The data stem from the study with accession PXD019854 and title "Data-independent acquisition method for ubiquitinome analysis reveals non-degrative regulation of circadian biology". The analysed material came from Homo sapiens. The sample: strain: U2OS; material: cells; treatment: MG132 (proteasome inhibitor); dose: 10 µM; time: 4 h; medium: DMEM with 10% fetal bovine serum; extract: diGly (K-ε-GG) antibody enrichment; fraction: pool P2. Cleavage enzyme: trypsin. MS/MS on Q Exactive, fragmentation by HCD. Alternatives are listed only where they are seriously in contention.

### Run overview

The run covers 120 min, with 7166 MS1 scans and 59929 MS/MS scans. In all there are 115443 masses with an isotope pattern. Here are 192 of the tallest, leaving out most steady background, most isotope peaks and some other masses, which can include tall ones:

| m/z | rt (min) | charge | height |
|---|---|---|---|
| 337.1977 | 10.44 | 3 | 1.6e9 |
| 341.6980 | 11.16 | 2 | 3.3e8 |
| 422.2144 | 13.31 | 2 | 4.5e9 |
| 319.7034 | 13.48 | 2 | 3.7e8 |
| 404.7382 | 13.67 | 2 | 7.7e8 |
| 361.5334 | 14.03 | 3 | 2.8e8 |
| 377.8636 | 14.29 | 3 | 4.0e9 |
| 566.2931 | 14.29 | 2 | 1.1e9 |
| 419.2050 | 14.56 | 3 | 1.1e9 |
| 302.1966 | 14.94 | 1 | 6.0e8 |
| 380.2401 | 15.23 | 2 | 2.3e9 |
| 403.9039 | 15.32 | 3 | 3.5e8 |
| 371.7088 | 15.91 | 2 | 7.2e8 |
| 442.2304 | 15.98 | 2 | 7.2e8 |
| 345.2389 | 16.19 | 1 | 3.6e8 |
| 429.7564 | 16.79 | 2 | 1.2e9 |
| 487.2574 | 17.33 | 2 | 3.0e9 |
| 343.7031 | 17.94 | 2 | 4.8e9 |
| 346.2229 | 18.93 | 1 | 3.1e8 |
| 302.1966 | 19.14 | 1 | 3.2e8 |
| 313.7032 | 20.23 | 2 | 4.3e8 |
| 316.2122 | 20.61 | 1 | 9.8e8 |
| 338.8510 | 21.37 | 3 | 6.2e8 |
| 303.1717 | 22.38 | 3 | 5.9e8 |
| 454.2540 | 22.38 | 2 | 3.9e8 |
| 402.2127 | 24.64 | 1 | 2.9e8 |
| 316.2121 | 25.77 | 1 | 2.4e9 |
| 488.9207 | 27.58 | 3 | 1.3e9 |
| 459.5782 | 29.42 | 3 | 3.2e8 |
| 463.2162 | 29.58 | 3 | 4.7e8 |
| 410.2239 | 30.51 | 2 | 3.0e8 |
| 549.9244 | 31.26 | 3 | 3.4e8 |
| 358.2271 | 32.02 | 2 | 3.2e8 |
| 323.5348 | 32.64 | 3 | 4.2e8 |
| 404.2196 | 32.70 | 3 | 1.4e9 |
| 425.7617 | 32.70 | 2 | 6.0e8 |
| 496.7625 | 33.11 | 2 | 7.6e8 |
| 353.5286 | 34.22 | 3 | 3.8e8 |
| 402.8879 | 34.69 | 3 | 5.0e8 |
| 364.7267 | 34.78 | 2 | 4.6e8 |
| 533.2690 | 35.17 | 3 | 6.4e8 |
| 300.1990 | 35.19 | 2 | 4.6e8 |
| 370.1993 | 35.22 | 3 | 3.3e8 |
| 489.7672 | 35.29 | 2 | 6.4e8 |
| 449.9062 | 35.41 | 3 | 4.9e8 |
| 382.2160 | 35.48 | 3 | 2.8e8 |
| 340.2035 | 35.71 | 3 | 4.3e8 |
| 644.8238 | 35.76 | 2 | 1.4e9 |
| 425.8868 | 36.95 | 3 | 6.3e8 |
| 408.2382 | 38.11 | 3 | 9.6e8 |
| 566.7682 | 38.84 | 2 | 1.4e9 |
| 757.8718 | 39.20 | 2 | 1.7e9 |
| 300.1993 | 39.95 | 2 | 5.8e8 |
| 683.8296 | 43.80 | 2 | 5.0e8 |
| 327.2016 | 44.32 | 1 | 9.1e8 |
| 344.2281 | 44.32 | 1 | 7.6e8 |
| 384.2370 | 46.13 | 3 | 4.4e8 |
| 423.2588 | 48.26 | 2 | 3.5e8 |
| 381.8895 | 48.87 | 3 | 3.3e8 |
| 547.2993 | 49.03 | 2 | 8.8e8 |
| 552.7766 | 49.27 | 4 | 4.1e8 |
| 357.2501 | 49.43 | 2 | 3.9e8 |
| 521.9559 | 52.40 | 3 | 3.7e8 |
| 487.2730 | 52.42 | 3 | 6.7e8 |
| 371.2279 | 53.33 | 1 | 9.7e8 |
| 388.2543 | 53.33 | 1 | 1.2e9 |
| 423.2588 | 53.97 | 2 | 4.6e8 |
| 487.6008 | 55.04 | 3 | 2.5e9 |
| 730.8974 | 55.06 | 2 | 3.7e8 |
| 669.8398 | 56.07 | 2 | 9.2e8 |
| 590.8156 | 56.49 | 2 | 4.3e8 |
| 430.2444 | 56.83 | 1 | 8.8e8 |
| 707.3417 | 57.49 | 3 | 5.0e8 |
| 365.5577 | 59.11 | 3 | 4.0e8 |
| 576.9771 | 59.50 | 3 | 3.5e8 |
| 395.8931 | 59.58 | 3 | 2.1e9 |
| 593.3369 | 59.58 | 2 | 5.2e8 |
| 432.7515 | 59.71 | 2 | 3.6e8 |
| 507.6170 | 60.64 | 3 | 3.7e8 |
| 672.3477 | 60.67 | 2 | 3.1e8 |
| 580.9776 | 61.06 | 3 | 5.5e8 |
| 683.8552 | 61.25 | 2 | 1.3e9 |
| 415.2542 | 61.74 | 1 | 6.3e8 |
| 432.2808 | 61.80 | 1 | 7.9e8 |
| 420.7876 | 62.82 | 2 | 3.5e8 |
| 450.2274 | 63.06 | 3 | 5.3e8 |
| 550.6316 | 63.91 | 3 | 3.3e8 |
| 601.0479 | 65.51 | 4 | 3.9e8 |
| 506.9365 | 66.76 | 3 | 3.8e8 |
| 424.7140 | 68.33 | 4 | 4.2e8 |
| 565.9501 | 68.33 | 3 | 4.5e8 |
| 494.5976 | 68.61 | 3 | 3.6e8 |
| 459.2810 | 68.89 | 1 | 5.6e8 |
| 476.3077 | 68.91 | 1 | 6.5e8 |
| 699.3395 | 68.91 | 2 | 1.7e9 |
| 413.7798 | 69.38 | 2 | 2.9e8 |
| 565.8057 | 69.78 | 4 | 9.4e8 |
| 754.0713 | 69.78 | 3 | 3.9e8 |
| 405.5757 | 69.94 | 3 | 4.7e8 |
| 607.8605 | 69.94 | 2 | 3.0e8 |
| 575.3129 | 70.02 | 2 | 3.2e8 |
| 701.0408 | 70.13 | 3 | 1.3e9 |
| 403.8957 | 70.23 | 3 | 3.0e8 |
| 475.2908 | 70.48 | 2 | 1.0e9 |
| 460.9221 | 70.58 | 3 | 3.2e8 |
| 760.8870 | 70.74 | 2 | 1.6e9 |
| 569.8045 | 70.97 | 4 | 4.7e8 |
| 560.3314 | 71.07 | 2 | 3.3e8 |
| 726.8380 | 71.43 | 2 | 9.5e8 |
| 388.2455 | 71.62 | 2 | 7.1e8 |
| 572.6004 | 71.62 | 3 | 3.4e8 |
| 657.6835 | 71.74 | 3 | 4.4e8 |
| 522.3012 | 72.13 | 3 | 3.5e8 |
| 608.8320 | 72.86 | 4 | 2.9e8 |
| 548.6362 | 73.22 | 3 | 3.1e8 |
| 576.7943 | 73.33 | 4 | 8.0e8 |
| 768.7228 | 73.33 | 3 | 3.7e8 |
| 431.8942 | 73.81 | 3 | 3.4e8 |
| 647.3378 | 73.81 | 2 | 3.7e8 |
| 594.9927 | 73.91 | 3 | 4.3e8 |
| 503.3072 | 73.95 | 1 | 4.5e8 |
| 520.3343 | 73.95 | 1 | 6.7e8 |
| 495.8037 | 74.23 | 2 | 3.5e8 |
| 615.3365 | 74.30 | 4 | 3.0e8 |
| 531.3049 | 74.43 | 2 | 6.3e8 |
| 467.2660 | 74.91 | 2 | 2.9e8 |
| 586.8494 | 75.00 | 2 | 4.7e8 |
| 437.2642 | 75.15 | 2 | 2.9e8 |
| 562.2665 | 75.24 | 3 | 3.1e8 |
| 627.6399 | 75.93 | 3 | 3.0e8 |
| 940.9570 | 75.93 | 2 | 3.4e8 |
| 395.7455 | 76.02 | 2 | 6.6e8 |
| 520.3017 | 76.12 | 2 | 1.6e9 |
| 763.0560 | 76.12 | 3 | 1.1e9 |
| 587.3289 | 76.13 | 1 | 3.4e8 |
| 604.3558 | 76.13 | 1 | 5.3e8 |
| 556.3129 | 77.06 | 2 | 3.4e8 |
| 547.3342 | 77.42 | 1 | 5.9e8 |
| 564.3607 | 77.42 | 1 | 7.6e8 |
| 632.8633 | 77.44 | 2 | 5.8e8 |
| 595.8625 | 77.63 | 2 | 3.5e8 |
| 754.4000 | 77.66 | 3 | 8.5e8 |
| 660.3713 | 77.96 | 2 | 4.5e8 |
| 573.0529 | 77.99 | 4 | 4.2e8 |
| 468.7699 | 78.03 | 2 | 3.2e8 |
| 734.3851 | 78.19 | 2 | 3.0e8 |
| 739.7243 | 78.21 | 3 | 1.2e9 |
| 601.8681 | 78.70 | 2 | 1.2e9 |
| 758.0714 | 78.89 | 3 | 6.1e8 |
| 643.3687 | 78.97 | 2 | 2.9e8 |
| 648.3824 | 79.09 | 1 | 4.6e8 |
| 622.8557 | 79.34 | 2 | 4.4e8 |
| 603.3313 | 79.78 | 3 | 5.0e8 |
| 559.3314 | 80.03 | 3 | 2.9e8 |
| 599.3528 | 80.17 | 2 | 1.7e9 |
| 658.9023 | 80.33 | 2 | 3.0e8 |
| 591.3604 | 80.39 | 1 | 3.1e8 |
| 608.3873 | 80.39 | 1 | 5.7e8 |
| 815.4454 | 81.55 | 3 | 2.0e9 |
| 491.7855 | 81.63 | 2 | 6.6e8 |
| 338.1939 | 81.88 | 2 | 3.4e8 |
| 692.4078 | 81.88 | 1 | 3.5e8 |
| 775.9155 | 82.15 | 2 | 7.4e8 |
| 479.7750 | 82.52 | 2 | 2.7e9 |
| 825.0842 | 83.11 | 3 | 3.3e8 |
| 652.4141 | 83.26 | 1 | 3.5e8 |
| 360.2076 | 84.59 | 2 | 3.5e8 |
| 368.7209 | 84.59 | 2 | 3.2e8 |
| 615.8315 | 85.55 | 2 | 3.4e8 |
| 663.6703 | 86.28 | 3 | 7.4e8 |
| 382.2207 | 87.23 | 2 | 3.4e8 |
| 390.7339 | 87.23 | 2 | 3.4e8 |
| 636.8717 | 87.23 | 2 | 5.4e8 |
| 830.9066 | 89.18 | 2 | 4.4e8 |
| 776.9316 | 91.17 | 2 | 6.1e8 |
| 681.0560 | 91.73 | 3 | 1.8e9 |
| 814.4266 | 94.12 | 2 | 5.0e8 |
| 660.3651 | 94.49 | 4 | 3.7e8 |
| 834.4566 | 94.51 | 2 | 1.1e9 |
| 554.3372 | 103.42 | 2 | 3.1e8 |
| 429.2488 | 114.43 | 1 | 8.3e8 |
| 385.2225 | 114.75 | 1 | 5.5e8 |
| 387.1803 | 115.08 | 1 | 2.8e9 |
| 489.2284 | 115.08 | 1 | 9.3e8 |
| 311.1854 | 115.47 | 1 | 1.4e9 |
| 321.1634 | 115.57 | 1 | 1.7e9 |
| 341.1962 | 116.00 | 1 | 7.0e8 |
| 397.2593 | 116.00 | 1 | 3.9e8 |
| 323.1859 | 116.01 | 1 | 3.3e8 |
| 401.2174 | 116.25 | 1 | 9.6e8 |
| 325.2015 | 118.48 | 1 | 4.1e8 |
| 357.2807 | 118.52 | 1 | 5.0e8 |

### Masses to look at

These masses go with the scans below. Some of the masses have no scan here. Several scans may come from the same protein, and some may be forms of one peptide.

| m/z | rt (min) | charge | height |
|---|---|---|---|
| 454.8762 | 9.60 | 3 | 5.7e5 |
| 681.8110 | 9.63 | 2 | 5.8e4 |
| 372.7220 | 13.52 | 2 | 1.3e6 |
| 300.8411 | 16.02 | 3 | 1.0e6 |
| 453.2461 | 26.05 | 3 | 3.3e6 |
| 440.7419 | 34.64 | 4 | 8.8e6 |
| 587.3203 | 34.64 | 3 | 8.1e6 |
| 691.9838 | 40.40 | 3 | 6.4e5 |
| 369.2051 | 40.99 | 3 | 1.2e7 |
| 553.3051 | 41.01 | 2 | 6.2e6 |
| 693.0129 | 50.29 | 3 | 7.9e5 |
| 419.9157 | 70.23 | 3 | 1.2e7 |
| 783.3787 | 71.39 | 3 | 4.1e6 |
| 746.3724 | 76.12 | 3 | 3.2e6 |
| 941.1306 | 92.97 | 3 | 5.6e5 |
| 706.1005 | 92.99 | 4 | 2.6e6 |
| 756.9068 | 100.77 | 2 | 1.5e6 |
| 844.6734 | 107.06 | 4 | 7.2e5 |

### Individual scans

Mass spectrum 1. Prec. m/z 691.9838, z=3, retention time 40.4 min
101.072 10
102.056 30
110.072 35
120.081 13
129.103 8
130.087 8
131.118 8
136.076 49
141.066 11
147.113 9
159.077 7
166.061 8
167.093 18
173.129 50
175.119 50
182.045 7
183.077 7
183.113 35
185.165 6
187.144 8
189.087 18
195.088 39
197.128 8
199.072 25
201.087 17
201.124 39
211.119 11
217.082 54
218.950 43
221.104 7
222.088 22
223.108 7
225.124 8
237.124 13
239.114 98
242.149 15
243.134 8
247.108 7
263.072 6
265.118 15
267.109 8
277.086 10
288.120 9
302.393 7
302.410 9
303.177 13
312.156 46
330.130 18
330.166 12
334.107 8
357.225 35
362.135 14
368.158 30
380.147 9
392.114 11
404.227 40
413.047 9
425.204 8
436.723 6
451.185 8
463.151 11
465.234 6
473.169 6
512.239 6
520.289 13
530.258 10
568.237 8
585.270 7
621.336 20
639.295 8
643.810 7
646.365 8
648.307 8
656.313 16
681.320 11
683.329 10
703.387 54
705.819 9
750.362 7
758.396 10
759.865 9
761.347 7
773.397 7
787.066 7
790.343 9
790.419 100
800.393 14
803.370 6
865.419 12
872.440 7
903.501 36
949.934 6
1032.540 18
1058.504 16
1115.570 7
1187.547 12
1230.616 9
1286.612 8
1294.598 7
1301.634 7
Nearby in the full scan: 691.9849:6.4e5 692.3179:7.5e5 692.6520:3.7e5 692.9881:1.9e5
Annotation: 175.119 y1 +R, 303.177 y2 +Q, 404.227 y3 +T, 646.365 y4 +K[+114.0429], 703.387 y5 +G, 790.419 y6 +S, 903.501 y7 +L, 1032.540 y8 +E, 1294.598 y10 +DM[+15.9949], 683.329 y11(2+) +A, 201.124 b2 +IS, 330.166 b3 +E, 773.397 y6-17, 1230.616 y10-64, 639.295 y10-17(2+), 183.113 b2-18, 312.156 b3-18, 173.129 a2, 288.120 internal SEA, 334.107 internal ADM[+15.9949], 362.135 internal SEY-18, 380.147 internal SEY, 392.114 internal DM[+15.9949]E, 451.185 internal YSEA, 463.151 internal EADM[+15.9949], 101.072 Q immonium, 102.056 E immonium, 136.076 Y immonium
Interpretation: ISEYSEADM[+15.9949]ELSGK[+114.0429]TQR (prob. 99%)
Protein: Zinc finger protein with KRAB and SCAN domains 5 (ZKSCAN5, Q9Y2L8)

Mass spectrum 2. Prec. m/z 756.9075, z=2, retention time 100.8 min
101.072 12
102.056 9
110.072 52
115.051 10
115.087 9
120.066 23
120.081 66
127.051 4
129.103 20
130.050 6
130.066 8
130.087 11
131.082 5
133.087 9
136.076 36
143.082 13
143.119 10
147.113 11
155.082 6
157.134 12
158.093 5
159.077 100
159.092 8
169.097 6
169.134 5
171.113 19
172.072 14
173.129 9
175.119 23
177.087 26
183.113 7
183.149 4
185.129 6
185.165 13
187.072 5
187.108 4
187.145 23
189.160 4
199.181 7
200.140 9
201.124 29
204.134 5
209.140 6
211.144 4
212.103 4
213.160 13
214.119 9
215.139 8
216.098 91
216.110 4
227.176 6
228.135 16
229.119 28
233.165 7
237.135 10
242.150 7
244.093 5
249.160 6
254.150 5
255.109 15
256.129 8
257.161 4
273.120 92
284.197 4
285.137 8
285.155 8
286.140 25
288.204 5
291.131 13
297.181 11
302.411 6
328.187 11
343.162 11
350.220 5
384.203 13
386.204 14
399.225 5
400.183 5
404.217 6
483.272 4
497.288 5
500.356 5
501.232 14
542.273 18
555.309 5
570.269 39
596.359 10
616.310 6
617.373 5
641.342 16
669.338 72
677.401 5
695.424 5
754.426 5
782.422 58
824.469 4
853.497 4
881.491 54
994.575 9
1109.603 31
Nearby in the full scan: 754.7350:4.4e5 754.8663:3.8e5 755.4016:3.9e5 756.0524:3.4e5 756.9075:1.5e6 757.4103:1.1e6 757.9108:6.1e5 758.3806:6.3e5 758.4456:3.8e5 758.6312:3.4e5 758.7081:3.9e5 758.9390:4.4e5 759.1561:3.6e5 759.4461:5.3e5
Annotation: 120.066 y1 +T, 177.087 y2 +G, 291.131 y4 +GG, 404.217 y5 +L, 187.072 b2 +AD, 286.140 b3 +V, 570.269 b5 +FH, 669.338 b6 +V, 782.422 b7 +L, 881.491 b8 +V, 994.575 b9 +I, 1109.603 b10 +D, 555.309 b10(2+), 102.056 y1-18, 216.098 y3-18, 273.120 y4-18, 386.204 y5-18, 501.232 y6-18, 159.077 a2, 542.273 a5, 641.342 a6, 754.426 a7, 853.497 a8, 115.051 internal GG, 143.119 internal LG-28, 171.113 internal LG, 172.072 internal GGG, 185.165 internal VL-28, 201.124 internal ID-28, 209.140 internal HV-28, 213.160 internal VL, 228.135 internal LGG, 229.119 internal ID, 237.135 internal HV, 285.137 internal FH, 285.155 internal LGGG, 328.187 internal VID, 343.162 internal DLGG, 350.220 internal HVL, 384.203 internal VFH, 399.225 internal IDLG, 483.272 internal VFHV, 497.288 internal FHVL, 110.072 H immonium, 120.081 F immonium
Interpretation: ADVFHVLVIDLGGGT (prob. 99%)
Protein: Heat shock 70 kDa protein 13 (HSPA13, P48723)

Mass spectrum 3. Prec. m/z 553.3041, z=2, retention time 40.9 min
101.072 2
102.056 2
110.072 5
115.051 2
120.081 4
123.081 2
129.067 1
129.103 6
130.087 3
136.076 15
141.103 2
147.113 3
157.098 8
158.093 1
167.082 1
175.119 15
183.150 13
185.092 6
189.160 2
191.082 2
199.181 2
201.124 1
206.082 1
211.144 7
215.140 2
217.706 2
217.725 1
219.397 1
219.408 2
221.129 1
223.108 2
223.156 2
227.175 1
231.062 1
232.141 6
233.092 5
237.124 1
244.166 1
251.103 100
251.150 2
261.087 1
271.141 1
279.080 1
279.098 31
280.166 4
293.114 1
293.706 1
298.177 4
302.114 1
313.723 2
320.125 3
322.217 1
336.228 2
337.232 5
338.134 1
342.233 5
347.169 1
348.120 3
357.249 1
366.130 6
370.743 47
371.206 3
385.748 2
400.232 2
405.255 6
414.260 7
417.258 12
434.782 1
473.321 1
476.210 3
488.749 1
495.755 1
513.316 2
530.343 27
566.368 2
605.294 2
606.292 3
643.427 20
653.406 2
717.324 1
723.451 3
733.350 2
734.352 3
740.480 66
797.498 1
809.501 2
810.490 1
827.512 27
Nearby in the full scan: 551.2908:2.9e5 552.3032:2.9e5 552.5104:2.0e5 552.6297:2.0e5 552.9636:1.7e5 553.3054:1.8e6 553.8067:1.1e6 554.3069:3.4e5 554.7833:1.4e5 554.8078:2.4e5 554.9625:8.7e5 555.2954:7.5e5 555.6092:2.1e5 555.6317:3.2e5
Annotation: 175.119 y1 +R, 417.258 y2 +K[+114.0429], 530.343 y3 +L, 643.427 y4 +L, 322.217 y4(2+), 740.480 y5 +P, 370.743 y5(2+), 827.512 y6 +S, 414.260 y6(2+), 279.098 b2 +DY, 366.130 b3 +S, 158.093 y1-17, 400.232 y2-17, 513.316 y3-17, 723.451 y5-17, 809.501 y6-18, 810.490 y6-17, 405.255 y6-18(2+), 261.087 b2-18, 348.120 b3-18, 251.103 a2, 338.134 a3, 157.098 internal SP-28, 167.082 internal SP-18, 183.150 internal PL-28, 185.092 internal SP, 199.181 internal LL-28, 211.144 internal PL, 227.175 internal LL, 280.166 internal SPL-18, 298.177 internal SPL, 566.368 internal PLLK[+114.0429], 136.076 Y immonium
Interpretation: DYSPLLK[+114.0429]R (prob. 99%)
Protein: RUN domain-containing protein 1 (RUNDC1, Q96C34)

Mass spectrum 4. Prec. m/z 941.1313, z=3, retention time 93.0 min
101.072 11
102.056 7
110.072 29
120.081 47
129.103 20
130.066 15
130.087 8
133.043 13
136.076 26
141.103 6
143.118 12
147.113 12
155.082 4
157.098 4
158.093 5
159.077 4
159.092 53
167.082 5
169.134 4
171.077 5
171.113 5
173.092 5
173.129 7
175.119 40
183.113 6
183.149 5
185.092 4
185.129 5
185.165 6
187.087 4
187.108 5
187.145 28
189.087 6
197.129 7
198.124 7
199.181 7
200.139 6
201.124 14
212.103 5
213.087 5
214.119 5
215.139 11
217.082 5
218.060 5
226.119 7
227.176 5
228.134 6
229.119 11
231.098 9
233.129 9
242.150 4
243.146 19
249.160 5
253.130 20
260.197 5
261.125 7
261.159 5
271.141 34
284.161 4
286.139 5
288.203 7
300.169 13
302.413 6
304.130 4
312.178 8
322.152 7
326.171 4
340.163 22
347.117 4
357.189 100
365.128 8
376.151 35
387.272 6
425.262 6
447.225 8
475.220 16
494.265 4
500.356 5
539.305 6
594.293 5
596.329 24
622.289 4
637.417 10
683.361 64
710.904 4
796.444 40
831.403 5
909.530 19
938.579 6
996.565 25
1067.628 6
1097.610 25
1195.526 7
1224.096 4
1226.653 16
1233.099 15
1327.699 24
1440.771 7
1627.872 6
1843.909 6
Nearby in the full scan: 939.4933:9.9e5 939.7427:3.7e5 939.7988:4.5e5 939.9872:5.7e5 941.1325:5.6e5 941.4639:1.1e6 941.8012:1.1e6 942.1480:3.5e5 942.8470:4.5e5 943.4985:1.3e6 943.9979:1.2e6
Annotation: 175.119 y1 +R, 312.178 y2 +H, 425.262 y3 +L, 539.305 y4 +N, 596.329 y5 +G, 683.361 y6 +S, 796.444 y7 +I, 909.530 y8 +L, 996.565 y9 +S, 1097.610 y10 +T, 1226.653 y11 +E, 1327.699 y12 +T, 1440.771 y13 +L, 1843.909 y16 +GC[+57.0215]W, 1233.099 y21(2+), 357.189 b2 +NK[+114.0429], 831.403 b6, 1195.526 b9 +FGC[+57.0215], 158.093 y1-17, 1224.096 y21-18(2+), 340.163 b2-17, 171.077 internal TS-18, 173.129 internal SL-28, 183.113 internal SL-18, 187.145 internal LT-28, 189.087 internal TS, 197.129 internal LT-18, 199.181 internal LI-28, 200.139 internal NL-28, 201.124 internal SL, 213.087 internal TE-18, 215.139 internal LT, 218.060 internal GC[+57.0215], 227.176 internal LI, 228.134 internal NL, 231.098 internal TE, 233.129 internal PY-28, 261.125 internal PY, 300.169 internal WL, 347.117 internal C[+57.0215]W, 365.128 internal FGC[+57.0215], 376.151 internal PYD, 475.220 internal PYDV, 622.289 internal PYDVF, 102.056 E immonium, 110.072 H immonium, 120.081 F immonium, 133.043 C(cam) immonium, 136.076 Y immonium, 159.092 W immonium
Interpretation: NK[+114.0429]PYDVFGC[+57.0215]WLTETSLISGNLHR (prob. 99%)
Protein: F-box/WD repeat-containing protein 5 (FBXW5, Q969U6)

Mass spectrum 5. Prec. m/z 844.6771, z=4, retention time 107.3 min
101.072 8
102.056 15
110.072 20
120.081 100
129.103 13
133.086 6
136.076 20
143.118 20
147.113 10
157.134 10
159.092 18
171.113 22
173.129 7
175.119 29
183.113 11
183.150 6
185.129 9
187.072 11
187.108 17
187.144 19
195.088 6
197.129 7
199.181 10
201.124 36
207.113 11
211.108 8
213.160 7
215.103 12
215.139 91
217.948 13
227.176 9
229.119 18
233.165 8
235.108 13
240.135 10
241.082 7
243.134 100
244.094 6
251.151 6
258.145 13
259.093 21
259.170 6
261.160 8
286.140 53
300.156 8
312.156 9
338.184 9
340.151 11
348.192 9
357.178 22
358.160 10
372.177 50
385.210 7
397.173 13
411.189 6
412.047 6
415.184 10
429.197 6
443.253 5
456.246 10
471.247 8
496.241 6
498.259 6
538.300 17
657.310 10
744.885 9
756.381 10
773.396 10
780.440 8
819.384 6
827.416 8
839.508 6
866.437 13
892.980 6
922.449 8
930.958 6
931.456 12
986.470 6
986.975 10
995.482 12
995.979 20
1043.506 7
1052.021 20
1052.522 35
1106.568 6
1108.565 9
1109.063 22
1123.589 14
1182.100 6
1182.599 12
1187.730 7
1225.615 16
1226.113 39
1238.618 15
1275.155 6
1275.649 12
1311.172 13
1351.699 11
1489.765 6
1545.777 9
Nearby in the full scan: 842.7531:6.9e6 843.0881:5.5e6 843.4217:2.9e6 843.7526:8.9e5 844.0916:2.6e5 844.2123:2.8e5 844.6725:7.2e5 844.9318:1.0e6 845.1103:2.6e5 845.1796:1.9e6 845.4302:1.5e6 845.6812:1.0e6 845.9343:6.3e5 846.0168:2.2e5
Annotation: 175.119 y1 +R, 338.184 y2 +Y, 538.300 y4 +SL, 780.440 y5 +K[+114.0429], 1123.589 y8 +QSQ, 1238.618 y9 +D, 1351.699 y10 +L, 744.885 y11(2+) +H, 1545.777 y12 +G, 773.396 y12(2+), 866.437 y13(2+) +W, 930.958 y14(2+) +E, 995.482 y15(2+) +E, 1052.021 y16(2+) +L, 1108.565 y17(2+) +I, 1182.100 y18(2+) +F, 1225.615 y19(2+) +S, 1275.155 y20(2+) +V, 243.134 b2 +IE, 372.177 b3 +E, 471.247 b4 +V, 657.310 b6 +AD, 756.381 b7 +V, 827.416 b8 +A, 1106.568 y8-17, 922.449 y14-17(2+), 986.470 y15-18(2+), 986.975 y15-17(2+), 1043.506 y16-17(2+), 215.139 a2, 443.253 a4, 143.118 internal VA-28, 171.113 internal VA, 173.129 internal SL-28, 183.113 internal SL-18, 187.072 internal AD, 187.108 internal VS, 195.088 internal GH, 199.181 internal IL-28, 201.124 internal SL, 207.113 internal SF-28, 211.108 internal EV-18, 215.103 internal DV, 227.176 internal IL, 229.119 internal EV, 233.165 internal FI-28, 235.108 internal SF, 240.135 internal AVS-18, 241.082 internal EE-18, 244.094 internal DQ, 251.151 internal HL, 258.145 internal AVS, 259.093 internal EE, 261.160 internal FI, 286.140 internal VAD, 300.156 internal EVA, 340.151 internal EEV-18, 348.192 internal SFI, 357.178 internal LDQ, 358.160 internal EEV, 385.210 internal VADV, 415.184 internal EVAD, 429.197 internal EEVA, 101.072 Q immonium, 102.056 E immonium, 110.072 H immonium, 120.081 F immonium, 136.076 Y immonium, 159.092 W immonium, 931.456 y14(2+) 13C, 995.979 y15(2+) 13C, 1052.522 y16(2+) 13C, 1109.063 y17(2+) 13C, 1182.599 y18(2+) 13C, 1226.113 y19(2+) 13C, 1275.649 y20(2+) 13C
Interpretation: IEEVADVAVSFILEEWGHLDQSQK[+114.0429]SLYR (prob. 99%)
Protein: Zinc finger protein with KRAB and SCAN domains 5 (ZKSCAN5, Q9Y2L8)

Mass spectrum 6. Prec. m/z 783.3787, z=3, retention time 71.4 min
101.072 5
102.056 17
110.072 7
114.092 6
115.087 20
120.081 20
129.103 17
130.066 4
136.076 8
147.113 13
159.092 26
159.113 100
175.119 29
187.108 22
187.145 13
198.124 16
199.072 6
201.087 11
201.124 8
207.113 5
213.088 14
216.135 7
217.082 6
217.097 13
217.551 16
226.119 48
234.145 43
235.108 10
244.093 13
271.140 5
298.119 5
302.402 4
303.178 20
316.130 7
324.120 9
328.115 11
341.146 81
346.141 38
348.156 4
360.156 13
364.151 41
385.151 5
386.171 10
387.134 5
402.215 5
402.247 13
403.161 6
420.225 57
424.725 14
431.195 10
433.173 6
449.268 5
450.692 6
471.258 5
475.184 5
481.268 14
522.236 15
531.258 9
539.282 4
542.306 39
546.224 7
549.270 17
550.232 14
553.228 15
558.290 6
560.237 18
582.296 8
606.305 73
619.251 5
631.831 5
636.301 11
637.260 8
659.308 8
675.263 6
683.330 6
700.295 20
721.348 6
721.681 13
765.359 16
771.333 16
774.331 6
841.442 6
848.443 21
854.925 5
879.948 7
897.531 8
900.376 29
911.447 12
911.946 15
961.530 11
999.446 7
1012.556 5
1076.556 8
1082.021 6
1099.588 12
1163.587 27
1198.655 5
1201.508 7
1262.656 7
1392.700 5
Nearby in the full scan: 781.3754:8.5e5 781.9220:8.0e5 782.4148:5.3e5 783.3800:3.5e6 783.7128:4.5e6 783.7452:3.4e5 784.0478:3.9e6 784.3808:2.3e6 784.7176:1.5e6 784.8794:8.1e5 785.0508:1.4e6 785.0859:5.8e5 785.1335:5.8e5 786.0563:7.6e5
Annotation: 175.119 y1 +R, 303.178 y2 +Q, 402.247 y3 +V, 606.305 y5 +GM[+15.9949], 848.443 y6 +K[+114.0429], 424.725 y6(2+), 961.530 y7 +L, 481.268 y7(2+), 1076.556 y8 +D, 1163.587 y9 +S, 582.296 y9(2+), 1262.656 y10 +V, 631.831 y10(2+), 911.447 y15(2+), 721.348 y18(3+) +PQD, 187.108 b2 +SV, 542.306 y5-64, 897.531 y7-64, 449.268 y7-64(2+), 1012.556 y8-64, 1099.588 y9-64, 1198.655 y10-64, 159.113 a2, 328.115 internal DPD, 341.146 internal PQD, 348.156 internal FAE, 360.156 internal PDF, 431.195 internal PDFA, 471.258 internal DLK[+114.0429], 475.184 internal DPDF, 553.228 internal PQDPD, 558.290 internal SDLK[+114.0429], 560.237 internal PDFAE, 659.308 internal PDFAEV, 700.295 internal PQDPDF, 101.072 Q immonium, 102.056 E immonium, 120.081 F immonium, 721.681 y18(3+) 13C, 911.946 y15(2+) 13C
Interpretation: SVPQDPDFAEVSDLK[+114.0429]GM[+15.9949]VQR (prob. 99%)
Protein: Zinc finger protein with KRAB and SCAN domains 5 (ZKSCAN5, Q9Y2L8)

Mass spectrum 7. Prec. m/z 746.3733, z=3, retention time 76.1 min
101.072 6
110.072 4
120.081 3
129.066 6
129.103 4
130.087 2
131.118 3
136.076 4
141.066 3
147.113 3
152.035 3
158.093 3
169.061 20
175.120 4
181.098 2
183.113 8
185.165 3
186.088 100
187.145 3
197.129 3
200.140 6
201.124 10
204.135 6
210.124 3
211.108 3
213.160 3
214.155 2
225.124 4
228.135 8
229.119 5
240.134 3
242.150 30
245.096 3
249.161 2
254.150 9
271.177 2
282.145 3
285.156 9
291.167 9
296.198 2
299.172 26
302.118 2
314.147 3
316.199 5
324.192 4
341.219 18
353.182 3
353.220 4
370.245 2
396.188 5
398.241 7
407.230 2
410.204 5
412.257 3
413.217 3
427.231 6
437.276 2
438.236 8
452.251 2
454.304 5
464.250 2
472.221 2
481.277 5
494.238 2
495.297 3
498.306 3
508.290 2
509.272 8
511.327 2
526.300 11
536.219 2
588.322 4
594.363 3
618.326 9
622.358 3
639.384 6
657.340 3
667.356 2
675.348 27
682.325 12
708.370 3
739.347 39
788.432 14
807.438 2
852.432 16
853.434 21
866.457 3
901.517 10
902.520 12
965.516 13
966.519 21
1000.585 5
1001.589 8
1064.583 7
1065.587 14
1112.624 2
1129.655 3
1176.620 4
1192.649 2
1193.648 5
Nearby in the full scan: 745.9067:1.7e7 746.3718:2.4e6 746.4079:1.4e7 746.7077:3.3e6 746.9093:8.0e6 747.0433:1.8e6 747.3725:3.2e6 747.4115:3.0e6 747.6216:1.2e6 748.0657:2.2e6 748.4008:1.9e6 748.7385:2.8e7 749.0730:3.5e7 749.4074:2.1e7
Annotation: 175.120 y1 +R, 494.238 y4 +FGD, 708.370 y6 +TI, 807.438 y7 +V, 667.356 y10(2+) +HFK[+114.0429], 229.119 b2 +EV, 158.093 y1-17, 211.108 b2-18, 201.124 a2, 101.072 Q immonium, 110.072 H immonium, 120.081 F immonium
Interpretation: EVVDSM[+15.9949]VQHFK[+114.0429]VTIFGDR (prob. 55%)
Protein: Protein argonaute-3 (AGO3, Q9H9G7), if the peptide is right
Likely interfering peptide: GQIQVILGPM[+15.9949]FSGK (2+), giving 147.113 y1, 186.088 b2, 204.135 y2, 291.167 y3, 299.172 b3, 427.231 b4, 438.236 y4, 526.300 b5, 639.384 b6, 682.325 y6, 739.347 y7, 852.432 y8, 965.516 y9, 1064.583 y10, 1192.649 y11

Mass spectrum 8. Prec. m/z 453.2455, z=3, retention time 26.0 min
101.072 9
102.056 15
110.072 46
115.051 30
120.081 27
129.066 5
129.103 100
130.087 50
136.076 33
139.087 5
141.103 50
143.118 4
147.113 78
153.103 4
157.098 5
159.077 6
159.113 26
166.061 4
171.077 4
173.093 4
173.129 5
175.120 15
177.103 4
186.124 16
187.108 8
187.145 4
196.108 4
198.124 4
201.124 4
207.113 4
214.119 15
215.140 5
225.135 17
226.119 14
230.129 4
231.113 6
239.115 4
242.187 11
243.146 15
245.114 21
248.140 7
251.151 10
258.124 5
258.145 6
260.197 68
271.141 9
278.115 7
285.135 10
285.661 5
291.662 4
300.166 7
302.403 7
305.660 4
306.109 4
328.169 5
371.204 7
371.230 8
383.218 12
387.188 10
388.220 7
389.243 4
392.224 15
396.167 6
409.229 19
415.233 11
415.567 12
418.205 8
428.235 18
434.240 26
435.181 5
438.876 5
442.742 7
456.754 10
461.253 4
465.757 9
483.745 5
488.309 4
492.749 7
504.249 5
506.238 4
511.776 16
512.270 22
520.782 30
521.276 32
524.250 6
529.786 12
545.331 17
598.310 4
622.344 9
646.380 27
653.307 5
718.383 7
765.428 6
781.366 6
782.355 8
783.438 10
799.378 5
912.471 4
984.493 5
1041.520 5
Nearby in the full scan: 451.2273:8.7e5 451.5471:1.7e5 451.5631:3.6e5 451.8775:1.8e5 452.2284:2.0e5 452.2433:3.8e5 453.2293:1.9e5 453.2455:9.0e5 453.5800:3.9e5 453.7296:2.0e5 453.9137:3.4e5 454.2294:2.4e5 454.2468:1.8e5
Annotation: 147.113 y1 +K, 260.197 y2 +I, 389.243 y3 +E, 488.309 y4 +V, 545.331 y5 +G, 646.380 y6 +T, 783.438 y7 +H, 392.224 y7(2+), 465.757 y8(2+) +F, 529.786 y9(2+) +Q, 434.240 y10(3+) +K[+114.0429], 300.166 b2 +GK[+114.0429], 129.103 y1-18, 130.087 y1-17, 242.187 y2-18, 371.230 y3-18, 765.428 y7-18, 383.218 y7-18(2+), 456.754 y8-18(2+), 520.782 y9-18(2+), 521.276 y9-17(2+), 258.145 internal TGV, 387.188 internal TGVE, 101.072 Q immonium, 102.056 E immonium, 110.072 H immonium, 120.081 F immonium
Interpretation: GK[+114.0429]QFHTGVEIK (prob. 99%)
Protein: Protein argonaute-3 (AGO3, Q9H9G7)

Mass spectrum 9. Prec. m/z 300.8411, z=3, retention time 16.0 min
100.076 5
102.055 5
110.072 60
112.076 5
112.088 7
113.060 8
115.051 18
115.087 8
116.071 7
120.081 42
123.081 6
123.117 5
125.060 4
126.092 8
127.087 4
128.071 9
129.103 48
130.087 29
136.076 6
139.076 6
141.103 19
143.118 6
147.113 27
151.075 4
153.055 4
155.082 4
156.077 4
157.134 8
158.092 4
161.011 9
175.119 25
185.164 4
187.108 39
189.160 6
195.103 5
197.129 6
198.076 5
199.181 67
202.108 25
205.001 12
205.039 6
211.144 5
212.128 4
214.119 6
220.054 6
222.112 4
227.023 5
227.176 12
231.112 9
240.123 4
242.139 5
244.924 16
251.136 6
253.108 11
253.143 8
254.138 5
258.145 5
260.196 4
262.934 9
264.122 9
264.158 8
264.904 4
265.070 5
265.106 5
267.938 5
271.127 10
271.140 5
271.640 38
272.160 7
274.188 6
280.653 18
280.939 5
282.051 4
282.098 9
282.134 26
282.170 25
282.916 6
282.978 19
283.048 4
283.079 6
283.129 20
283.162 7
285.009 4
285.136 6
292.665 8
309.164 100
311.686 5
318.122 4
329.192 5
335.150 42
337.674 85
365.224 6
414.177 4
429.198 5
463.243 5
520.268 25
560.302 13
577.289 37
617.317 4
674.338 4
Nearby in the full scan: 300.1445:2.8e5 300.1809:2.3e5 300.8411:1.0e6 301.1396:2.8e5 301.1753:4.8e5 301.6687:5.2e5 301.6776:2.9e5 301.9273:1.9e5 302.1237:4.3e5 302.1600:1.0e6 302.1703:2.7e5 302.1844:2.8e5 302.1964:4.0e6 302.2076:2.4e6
Annotation: 175.119 y1 +R, 335.150 y2 +C[+57.0215], 463.243 y3 +K, 560.302 y4 +P, 280.653 y4(2+), 674.338 y5 +N, 337.674 y5(2+), 227.176 b2 +LL, 158.092 y1-17, 318.122 y2-17, 199.181 a2, 112.088 R-17 immonium
Interpretation: LLNPKC[+57.0215]R (prob. 98%)
Protein: ADP-ribosylhydrolase ARH3 (ADPRS, Q9NX46)

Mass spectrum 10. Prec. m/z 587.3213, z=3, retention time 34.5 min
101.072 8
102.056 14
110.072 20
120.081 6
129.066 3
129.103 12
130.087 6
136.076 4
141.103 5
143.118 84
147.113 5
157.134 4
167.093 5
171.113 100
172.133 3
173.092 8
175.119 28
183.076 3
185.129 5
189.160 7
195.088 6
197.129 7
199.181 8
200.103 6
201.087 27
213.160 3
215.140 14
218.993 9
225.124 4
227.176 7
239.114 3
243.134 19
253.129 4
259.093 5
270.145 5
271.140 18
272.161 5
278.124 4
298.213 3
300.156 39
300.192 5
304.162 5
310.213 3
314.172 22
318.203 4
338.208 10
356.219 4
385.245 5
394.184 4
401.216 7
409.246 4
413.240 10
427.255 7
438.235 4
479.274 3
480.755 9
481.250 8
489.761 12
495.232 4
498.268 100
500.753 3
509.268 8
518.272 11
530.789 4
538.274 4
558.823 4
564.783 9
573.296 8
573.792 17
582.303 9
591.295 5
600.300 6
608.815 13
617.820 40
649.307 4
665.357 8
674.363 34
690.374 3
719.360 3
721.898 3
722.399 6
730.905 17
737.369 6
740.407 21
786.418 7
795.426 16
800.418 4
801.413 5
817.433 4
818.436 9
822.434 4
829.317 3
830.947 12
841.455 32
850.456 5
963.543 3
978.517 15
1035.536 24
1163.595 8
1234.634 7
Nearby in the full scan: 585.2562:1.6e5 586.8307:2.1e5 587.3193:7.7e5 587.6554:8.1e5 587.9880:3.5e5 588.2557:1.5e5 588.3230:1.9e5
Annotation: 175.119 y1 +R, 304.162 y2 +E, 401.216 y3 +P, 498.268 y4 +P, 740.407 y5 +K[+114.0429], 841.455 y6 +T, 978.517 y7 +H, 489.761 y7(2+), 1035.536 y8 +G, 518.272 y8(2+), 1163.595 y9 +Q, 582.303 y9(2+), 1234.634 y10 +A, 617.820 y10(2+), 674.363 y11(2+) +L, 730.905 y12(2+) +L, 795.426 y13(2+) +E, 830.947 y14(2+) +A, 171.113 b2 +VA, 300.156 b3 +E, 413.240 b4 +L, 722.399 y5-18, 480.755 y7-18(2+), 509.268 y8-18(2+), 573.296 y9-18(2+), 573.792 y9-17(2+), 608.815 y10-18(2+), 665.357 y11-18(2+), 721.898 y12-18(2+), 786.418 y13-18(2+), 822.434 y14-17(2+), 143.118 a2, 272.161 a3, 385.245 a4, 157.134 internal LA-28, 167.093 internal GH-28, 173.092 internal AE-28, 183.076 internal AE-18, 185.129 internal LA, 195.088 internal GH, 199.181 internal LL-28, 200.103 internal AQ, 201.087 internal AE, 215.140 internal EL-28, 225.124 internal EL-18, 227.176 internal LL, 239.114 internal HT, 243.134 internal EL, 298.213 internal LLA, 314.172 internal AEL, 338.208 internal ELL-18, 356.219 internal ELL, 394.184 internal AQGH, 427.255 internal AELL, 481.250 internal HTK[+114.0429], 538.274 internal GHTK[+114.0429], 101.072 Q immonium, 102.056 E immonium, 110.072 H immonium
Interpretation: VAELLAQGHTK[+114.0429]PPER (prob. 99%)
Protein: F-box/WD repeat-containing protein 5 (FBXW5, Q969U6)

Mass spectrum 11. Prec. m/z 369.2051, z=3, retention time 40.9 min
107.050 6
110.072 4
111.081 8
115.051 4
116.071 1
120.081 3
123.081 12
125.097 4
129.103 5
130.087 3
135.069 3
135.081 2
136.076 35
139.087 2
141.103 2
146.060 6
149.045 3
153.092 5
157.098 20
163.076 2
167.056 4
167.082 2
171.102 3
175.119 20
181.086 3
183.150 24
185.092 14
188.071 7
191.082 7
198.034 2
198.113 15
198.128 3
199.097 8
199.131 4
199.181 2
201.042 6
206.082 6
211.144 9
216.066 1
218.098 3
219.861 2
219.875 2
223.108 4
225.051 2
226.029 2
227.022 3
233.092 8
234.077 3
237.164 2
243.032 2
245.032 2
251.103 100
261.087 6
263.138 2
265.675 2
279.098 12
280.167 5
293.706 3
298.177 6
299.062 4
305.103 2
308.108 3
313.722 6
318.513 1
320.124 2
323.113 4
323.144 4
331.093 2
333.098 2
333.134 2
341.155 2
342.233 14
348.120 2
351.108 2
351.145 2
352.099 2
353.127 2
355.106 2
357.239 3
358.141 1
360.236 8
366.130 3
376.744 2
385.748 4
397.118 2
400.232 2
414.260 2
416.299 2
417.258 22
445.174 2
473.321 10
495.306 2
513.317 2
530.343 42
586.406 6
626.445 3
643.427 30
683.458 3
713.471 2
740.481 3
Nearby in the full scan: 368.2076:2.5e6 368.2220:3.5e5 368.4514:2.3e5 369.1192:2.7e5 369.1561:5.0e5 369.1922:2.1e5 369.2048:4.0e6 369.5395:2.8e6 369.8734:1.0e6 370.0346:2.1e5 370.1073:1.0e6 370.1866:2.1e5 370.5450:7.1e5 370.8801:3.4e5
The same neutral mass as scan 3, at another charge and at about the same time. Recurring here: that scan's b2, b3, y1, y2, y3, y4, y5 and y6(2+).
Annotation: 175.119 y1 +R, 417.258 y2 +K[+114.0429], 530.343 y3 +L, 265.675 y3(2+), 643.427 y4 +L, 740.481 y5 +P, 414.260 y6(2+) +S, 279.098 b2 +DY, 366.130 b3 +S, 400.232 y2-17, 513.317 y3-17, 261.087 b2-18, 348.120 b3-18, 445.174 b4-18, 251.103 a2, 157.098 internal SP-28, 167.082 internal SP-18, 183.150 internal PL-28, 185.092 internal SP, 211.144 internal PL, 280.167 internal SPL-18, 298.177 internal SPL, 136.076 Y immonium
Interpretation: DYSPLLK[+114.0429]R (prob. 99%)
Protein: RUN domain-containing protein 1 (RUNDC1, Q96C34)

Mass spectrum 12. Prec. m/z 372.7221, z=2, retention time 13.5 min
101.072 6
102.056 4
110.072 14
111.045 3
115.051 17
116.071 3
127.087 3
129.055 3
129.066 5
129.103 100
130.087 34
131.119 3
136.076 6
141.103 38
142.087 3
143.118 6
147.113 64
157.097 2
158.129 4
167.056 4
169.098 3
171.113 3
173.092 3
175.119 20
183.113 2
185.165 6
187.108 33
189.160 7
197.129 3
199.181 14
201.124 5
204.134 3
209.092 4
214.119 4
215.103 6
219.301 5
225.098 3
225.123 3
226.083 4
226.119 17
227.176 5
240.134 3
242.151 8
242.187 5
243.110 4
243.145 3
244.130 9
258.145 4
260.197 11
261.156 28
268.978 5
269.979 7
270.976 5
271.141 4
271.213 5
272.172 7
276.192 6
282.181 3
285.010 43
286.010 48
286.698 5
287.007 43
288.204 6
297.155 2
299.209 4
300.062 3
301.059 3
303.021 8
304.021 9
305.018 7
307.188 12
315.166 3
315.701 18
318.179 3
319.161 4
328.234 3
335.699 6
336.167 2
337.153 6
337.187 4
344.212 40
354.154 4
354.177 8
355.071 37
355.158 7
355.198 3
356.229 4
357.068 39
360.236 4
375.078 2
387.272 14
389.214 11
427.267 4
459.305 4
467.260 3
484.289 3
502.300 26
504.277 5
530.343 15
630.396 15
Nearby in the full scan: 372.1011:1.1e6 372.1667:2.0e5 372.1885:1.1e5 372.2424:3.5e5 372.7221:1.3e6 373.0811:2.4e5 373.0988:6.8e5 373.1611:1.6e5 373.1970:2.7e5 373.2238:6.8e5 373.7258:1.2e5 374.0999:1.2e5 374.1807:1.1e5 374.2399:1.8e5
Annotation: 147.113 y1 +K, 261.156 y2 +N, 502.300 y4 +QL, 630.396 y5 +K, 315.701 y5(2+), 344.212 y6(2+) +G, 115.051 b2 +GG, 243.145 b3 +K, 484.289 b5 +QL, 129.103 y1-18, 130.087 y1-17, 244.130 y2-17, 356.229 y3-18, 307.188 y5-17(2+), 335.699 y6-17(2+), 226.119 b3-17, 354.177 b4-17, 467.260 b5-17, 427.267 internal GKQL, 101.072 Q immonium
Interpretation: GGKQLNK (prob. 60%)

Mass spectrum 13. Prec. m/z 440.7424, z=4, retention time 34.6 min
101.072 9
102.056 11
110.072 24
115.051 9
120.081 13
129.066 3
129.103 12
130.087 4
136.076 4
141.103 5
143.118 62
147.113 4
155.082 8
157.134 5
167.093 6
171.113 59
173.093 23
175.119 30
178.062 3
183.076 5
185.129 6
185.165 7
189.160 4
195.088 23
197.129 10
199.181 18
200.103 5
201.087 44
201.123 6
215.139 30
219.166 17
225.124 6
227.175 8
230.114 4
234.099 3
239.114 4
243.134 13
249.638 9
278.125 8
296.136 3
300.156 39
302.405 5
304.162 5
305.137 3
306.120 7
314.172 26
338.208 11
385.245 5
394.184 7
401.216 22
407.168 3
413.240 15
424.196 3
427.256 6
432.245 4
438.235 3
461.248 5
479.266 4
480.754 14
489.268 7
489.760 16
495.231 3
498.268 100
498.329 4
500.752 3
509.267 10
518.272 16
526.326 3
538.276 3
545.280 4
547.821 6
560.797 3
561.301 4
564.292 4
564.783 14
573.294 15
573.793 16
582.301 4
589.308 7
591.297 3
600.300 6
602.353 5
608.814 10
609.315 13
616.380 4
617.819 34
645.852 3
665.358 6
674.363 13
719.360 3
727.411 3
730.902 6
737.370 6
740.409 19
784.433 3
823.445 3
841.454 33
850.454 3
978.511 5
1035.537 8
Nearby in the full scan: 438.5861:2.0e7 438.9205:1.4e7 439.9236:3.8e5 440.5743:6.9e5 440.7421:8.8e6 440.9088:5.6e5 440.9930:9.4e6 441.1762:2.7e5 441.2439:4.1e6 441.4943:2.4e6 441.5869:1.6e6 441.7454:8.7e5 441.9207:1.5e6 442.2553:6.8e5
Same neutral mass as scan 10, at another charge and at about the same time. Shared peaks include scan 10's y7, y7(2+), y8, y8(2+), y9(2+), y10(2+), y11(2+) and y12(2+).
Annotation: 175.119 y1 +R, 304.162 y2 +E, 401.216 y3 +P, 498.268 y4 +P, 249.638 y4(2+), 740.409 y5 +K[+114.0429], 841.454 y6 +T, 978.511 y7 +H, 489.760 y7(2+), 1035.537 y8 +G, 518.272 y8(2+), 582.301 y9(2+) +Q, 617.819 y10(2+) +A, 674.363 y11(2+) +L, 730.902 y12(2+) +L, 171.113 b2 +VA, 300.156 b3 +E, 413.240 b4 +L, 526.326 b5 +L, 823.445 y6-18, 480.754 y7-18(2+), 509.267 y8-18(2+), 573.294 y9-18(2+), 573.793 y9-17(2+), 608.814 y10-18(2+), 665.358 y11-18(2+), 143.118 a2, 385.245 a4, 498.329 a5, 157.134 internal LA-28, 167.093 internal GH-28, 173.093 internal AE-28, 183.076 internal AE-18, 185.129 internal LA, 195.088 internal GH, 199.181 internal LL-28, 200.103 internal AQ, 201.087 internal AE, 215.139 internal EL-28, 225.124 internal EL-18, 227.175 internal LL, 239.114 internal HT, 243.134 internal EL, 278.125 internal GHT-18, 296.136 internal GHT, 314.172 internal AEL, 394.184 internal AQGH, 424.196 internal QGHT, 427.256 internal AELL, 538.276 internal GHTK[+114.0429], 101.072 Q immonium, 102.056 E immonium, 110.072 H immonium, 609.315 y10-18(2+) 13C
Interpretation: VAELLAQGHTK[+114.0429]PPER (prob. 99%)
Protein: F-box/WD repeat-containing protein 5 (FBXW5, Q969U6)

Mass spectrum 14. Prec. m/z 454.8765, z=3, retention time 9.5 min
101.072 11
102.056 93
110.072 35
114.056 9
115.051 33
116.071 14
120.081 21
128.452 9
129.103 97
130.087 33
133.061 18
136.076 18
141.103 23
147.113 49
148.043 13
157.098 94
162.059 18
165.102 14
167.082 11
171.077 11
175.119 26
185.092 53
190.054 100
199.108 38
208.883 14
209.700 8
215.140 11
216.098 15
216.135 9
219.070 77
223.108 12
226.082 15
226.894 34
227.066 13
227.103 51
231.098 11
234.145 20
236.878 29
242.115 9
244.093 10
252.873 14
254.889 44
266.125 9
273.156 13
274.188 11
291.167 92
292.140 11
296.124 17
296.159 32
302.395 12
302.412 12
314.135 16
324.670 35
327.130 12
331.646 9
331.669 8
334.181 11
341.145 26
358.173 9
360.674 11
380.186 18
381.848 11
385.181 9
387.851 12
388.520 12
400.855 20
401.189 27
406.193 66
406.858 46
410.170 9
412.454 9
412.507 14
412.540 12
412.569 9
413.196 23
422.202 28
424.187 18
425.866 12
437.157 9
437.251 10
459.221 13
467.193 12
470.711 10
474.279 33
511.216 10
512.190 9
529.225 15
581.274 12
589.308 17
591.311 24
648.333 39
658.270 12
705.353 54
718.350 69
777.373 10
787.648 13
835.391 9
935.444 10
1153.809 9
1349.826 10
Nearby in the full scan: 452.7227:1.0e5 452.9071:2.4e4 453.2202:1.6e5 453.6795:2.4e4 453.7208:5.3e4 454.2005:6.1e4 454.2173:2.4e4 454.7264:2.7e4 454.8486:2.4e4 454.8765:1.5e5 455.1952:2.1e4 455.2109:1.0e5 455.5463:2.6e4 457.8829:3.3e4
Annotation: 147.113 y1 +K, 234.145 y2 +S, 291.167 y3 +G, 406.193 y4 +D, 648.333 y5 +K[+114.0429], 324.670 y5(2+), 705.353 y6 +G, 935.444 y8 +TE, 425.866 y11(3+) +PEN, 185.092 b2 +SP, 314.135 b3 +E, 529.225 b5 +NT, 658.270 b6 +E, 129.103 y1-18, 130.087 y1-17, 216.135 y2-18, 273.156 y3-18, 459.221 y8-18(2+), 167.082 b2-18, 296.124 b3-18, 410.170 b4-18, 511.216 b5-18, 157.098 a2, 341.145 internal PEN, 102.056 E immonium
Interpretation: SPENTEGK[+114.0429]DGSK (prob. 99%)
Protein: High mobility group nucleosome-binding domain-containing protein 3 (HMGN3, Q15651)

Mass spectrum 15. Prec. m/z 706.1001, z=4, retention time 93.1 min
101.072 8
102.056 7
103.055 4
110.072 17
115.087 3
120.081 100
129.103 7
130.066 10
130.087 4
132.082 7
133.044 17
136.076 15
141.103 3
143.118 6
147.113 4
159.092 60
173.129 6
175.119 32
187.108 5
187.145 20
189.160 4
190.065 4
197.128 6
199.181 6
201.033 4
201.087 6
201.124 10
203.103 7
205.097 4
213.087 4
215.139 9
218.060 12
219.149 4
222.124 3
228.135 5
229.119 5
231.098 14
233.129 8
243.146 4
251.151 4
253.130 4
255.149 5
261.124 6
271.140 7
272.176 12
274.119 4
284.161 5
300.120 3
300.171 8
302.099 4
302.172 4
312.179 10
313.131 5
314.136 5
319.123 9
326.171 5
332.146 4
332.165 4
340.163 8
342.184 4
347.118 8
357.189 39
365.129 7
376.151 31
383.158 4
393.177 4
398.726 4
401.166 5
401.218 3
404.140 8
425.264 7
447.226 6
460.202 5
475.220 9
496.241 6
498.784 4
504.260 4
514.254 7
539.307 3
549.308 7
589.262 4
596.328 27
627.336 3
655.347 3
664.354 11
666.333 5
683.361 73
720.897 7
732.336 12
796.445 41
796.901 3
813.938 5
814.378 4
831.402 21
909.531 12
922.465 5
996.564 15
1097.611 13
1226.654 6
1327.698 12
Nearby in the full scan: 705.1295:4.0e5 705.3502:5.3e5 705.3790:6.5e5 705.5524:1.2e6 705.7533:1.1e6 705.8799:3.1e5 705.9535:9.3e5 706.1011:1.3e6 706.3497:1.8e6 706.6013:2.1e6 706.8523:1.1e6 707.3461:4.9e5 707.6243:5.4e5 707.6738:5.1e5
Same neutral mass as scan 4, in a different charge state and at about the same time. The peaks in common include scan 4's y5, y6, y7, y8, y9, y10, y11 and y12.
Annotation: 175.119 y1 +R, 312.179 y2 +H, 425.264 y3 +L, 539.307 y4 +N, 596.328 y5 +G, 683.361 y6 +S, 342.184 y6(2+), 796.445 y7 +I, 398.726 y7(2+), 909.531 y8 +L, 996.564 y9 +S, 498.784 y9(2+), 1097.611 y10 +T, 549.308 y10(2+), 1226.654 y11 +E, 1327.698 y12 +T, 664.354 y12(2+), 720.897 y13(2+) +L, 813.938 y14(2+) +W, 922.465 y16(2+) +GC[+57.0215], 357.189 b2 +NK[+114.0429], 732.336 b5 +PYD, 831.402 b6 +V, 666.333 y6-17, 655.347 y12-18(2+), 340.163 b2-17, 814.378 b6-17, 589.262 b9-18(2+), 173.129 internal SL-28, 187.145 internal LT-28, 190.065 internal GC[+57.0215]-28, 197.128 internal LT-18, 201.124 internal SL, 203.103 internal TE-28, 205.097 internal FG, 213.087 internal TE-18, 215.139 internal LT, 218.060 internal GC[+57.0215], 228.135 internal NL, 231.098 internal TE, 233.129 internal PY-28, 251.151 internal LH, 261.124 internal PY, 272.176 internal WL-28, 284.161 internal TSL-18, 300.171 internal WL, 302.172 internal TSL, 314.136 internal TET-18, 319.123 internal C[+57.0215]W-28, 332.146 internal TET, 347.118 internal C[+57.0215]W, 365.129 internal FGC[+57.0215], 376.151 internal PYD, 401.218 internal WLT, 404.140 internal GC[+57.0215]W, 460.202 internal C[+57.0215]WL, 475.220 internal PYDV, 102.056 E immonium, 110.072 H immonium, 120.081 F immonium, 133.044 C(cam) immonium, 136.076 Y immonium, 159.092 W immonium
Interpretation: NK[+114.0429]PYDVFGC[+57.0215]WLTETSLISGNLHR (prob. 99%)
Protein: F-box/WD repeat-containing protein 5 (FBXW5, Q969U6)

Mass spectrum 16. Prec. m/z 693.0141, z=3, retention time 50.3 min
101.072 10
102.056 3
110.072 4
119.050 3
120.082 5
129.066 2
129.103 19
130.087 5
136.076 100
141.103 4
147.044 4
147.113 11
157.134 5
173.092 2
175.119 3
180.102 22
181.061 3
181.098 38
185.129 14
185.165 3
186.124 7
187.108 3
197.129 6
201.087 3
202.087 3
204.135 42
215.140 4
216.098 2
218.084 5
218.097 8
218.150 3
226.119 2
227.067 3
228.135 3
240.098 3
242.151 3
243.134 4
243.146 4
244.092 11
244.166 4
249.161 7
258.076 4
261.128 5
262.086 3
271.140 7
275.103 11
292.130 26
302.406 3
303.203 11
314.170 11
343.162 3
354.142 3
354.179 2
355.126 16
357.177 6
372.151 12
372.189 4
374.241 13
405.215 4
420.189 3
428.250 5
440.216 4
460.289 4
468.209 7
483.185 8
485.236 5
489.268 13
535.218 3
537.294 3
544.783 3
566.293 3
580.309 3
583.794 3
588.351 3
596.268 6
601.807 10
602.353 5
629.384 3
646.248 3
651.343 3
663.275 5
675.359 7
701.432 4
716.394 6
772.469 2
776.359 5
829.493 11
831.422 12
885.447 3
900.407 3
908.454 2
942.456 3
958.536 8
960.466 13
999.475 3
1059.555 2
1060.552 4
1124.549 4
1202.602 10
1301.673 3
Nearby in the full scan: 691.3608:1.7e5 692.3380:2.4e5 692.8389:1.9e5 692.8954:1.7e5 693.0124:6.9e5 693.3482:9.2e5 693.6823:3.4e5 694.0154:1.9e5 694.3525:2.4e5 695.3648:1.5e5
Annotation: 147.113 y1 +K, 204.135 y2 +G, 303.203 y3 +V, 374.241 y4 +A, 489.268 y5 +D, 602.353 y6 +I, 716.394 y7 +N, 831.422 y8 +D, 960.466 y9 +E, 1202.602 y10 +K[+114.0429], 601.807 y10(2+), 1301.673 y11 +V, 651.343 y11(2+), 292.130 b2 +YQ, 420.189 b3 +Q, 535.218 b4 +D, 663.275 b5 +Q, 776.359 b6 +L, 129.103 y1-18, 130.087 y1-17, 186.124 y2-18, 187.108 y2-17, 942.456 y9-18, 275.103 b2-17, 646.248 b5-17, 216.098 internal QD-28, 228.135 internal NI, 242.151 internal QL, 244.092 internal QD, 343.162 internal DNI, 354.179 internal K[+114.0429]E-18, 357.177 internal DQL, 372.151 internal QQD, 372.189 internal K[+114.0429]E, 485.236 internal QDQL, 101.072 Q immonium, 102.056 E immonium, 136.076 Y immonium
Interpretation: YQQDQLVK[+114.0429]EDNIDAVGK (prob. 99%)
Protein: Phosphatidylinositol 3-kinase regulatory subunit gamma (PIK3R3, Q92569)

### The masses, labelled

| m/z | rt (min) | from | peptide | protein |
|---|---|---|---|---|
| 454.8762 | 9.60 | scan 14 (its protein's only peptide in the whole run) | SPENTEGK[+114.0429]DGSK | HMGN3 (rests on one peptide) |
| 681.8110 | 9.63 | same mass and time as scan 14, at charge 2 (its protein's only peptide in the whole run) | SPENTEGK[+114.0429]DGSK | HMGN3 (rests on one peptide) |
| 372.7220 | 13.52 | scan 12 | GGKQLNK (uncertain) | - |
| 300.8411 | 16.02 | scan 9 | LLNPKC[+57.0215]R | ADPRS |
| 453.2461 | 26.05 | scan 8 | GK[+114.0429]QFHTGVEIK | AGO3 |
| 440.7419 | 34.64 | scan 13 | VAELLAQGHTK[+114.0429]PPER | FBXW5 |
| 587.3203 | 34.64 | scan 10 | VAELLAQGHTK[+114.0429]PPER | FBXW5 |
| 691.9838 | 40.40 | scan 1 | ISEYSEADM[+15.9949]ELSGK[+114.0429]TQR | ZKSCAN5 |
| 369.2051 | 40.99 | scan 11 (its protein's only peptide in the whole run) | DYSPLLK[+114.0429]R | RUNDC1 (rests on one peptide) |
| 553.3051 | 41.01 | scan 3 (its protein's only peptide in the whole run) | DYSPLLK[+114.0429]R | RUNDC1 (rests on one peptide) |
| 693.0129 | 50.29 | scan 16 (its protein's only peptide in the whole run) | YQQDQLVK[+114.0429]EDNIDAVGK | PIK3R3 (rests on one peptide) |
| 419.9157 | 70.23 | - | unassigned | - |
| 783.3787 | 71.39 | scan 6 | SVPQDPDFAEVSDLK[+114.0429]GM[+15.9949]VQR | ZKSCAN5 |
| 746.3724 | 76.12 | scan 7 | EVVDSM[+15.9949]VQHFK[+114.0429]VTIFGDR (uncertain) | AGO3, if the peptide is right |
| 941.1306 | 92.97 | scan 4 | NK[+114.0429]PYDVFGC[+57.0215]WLTETSLISGNLHR | FBXW5 |
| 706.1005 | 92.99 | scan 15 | NK[+114.0429]PYDVFGC[+57.0215]WLTETSLISGNLHR | FBXW5 |
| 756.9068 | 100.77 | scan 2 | ADVFHVLVIDLGGGT | HSPA13 |
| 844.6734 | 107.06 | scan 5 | IEEVADVAVSFILEEWGHLDQSQK[+114.0429]SLYR | ZKSCAN5 |

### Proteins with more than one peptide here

- Scans 1, 5 and 6: 3 peptides of Zinc finger protein with KRAB and SCAN domains 5 (ZKSCAN5, Q9Y2L8). These scans cover residues 217-244, 289-308 and 476-492 of its 839 residues.
- Scans 4, 10, 13 and 15: 2 peptides of F-box/WD repeat-containing protein 5 (FBXW5, Q969U6). These scans cover residues 186-208 and 327-341 of its 566 residues.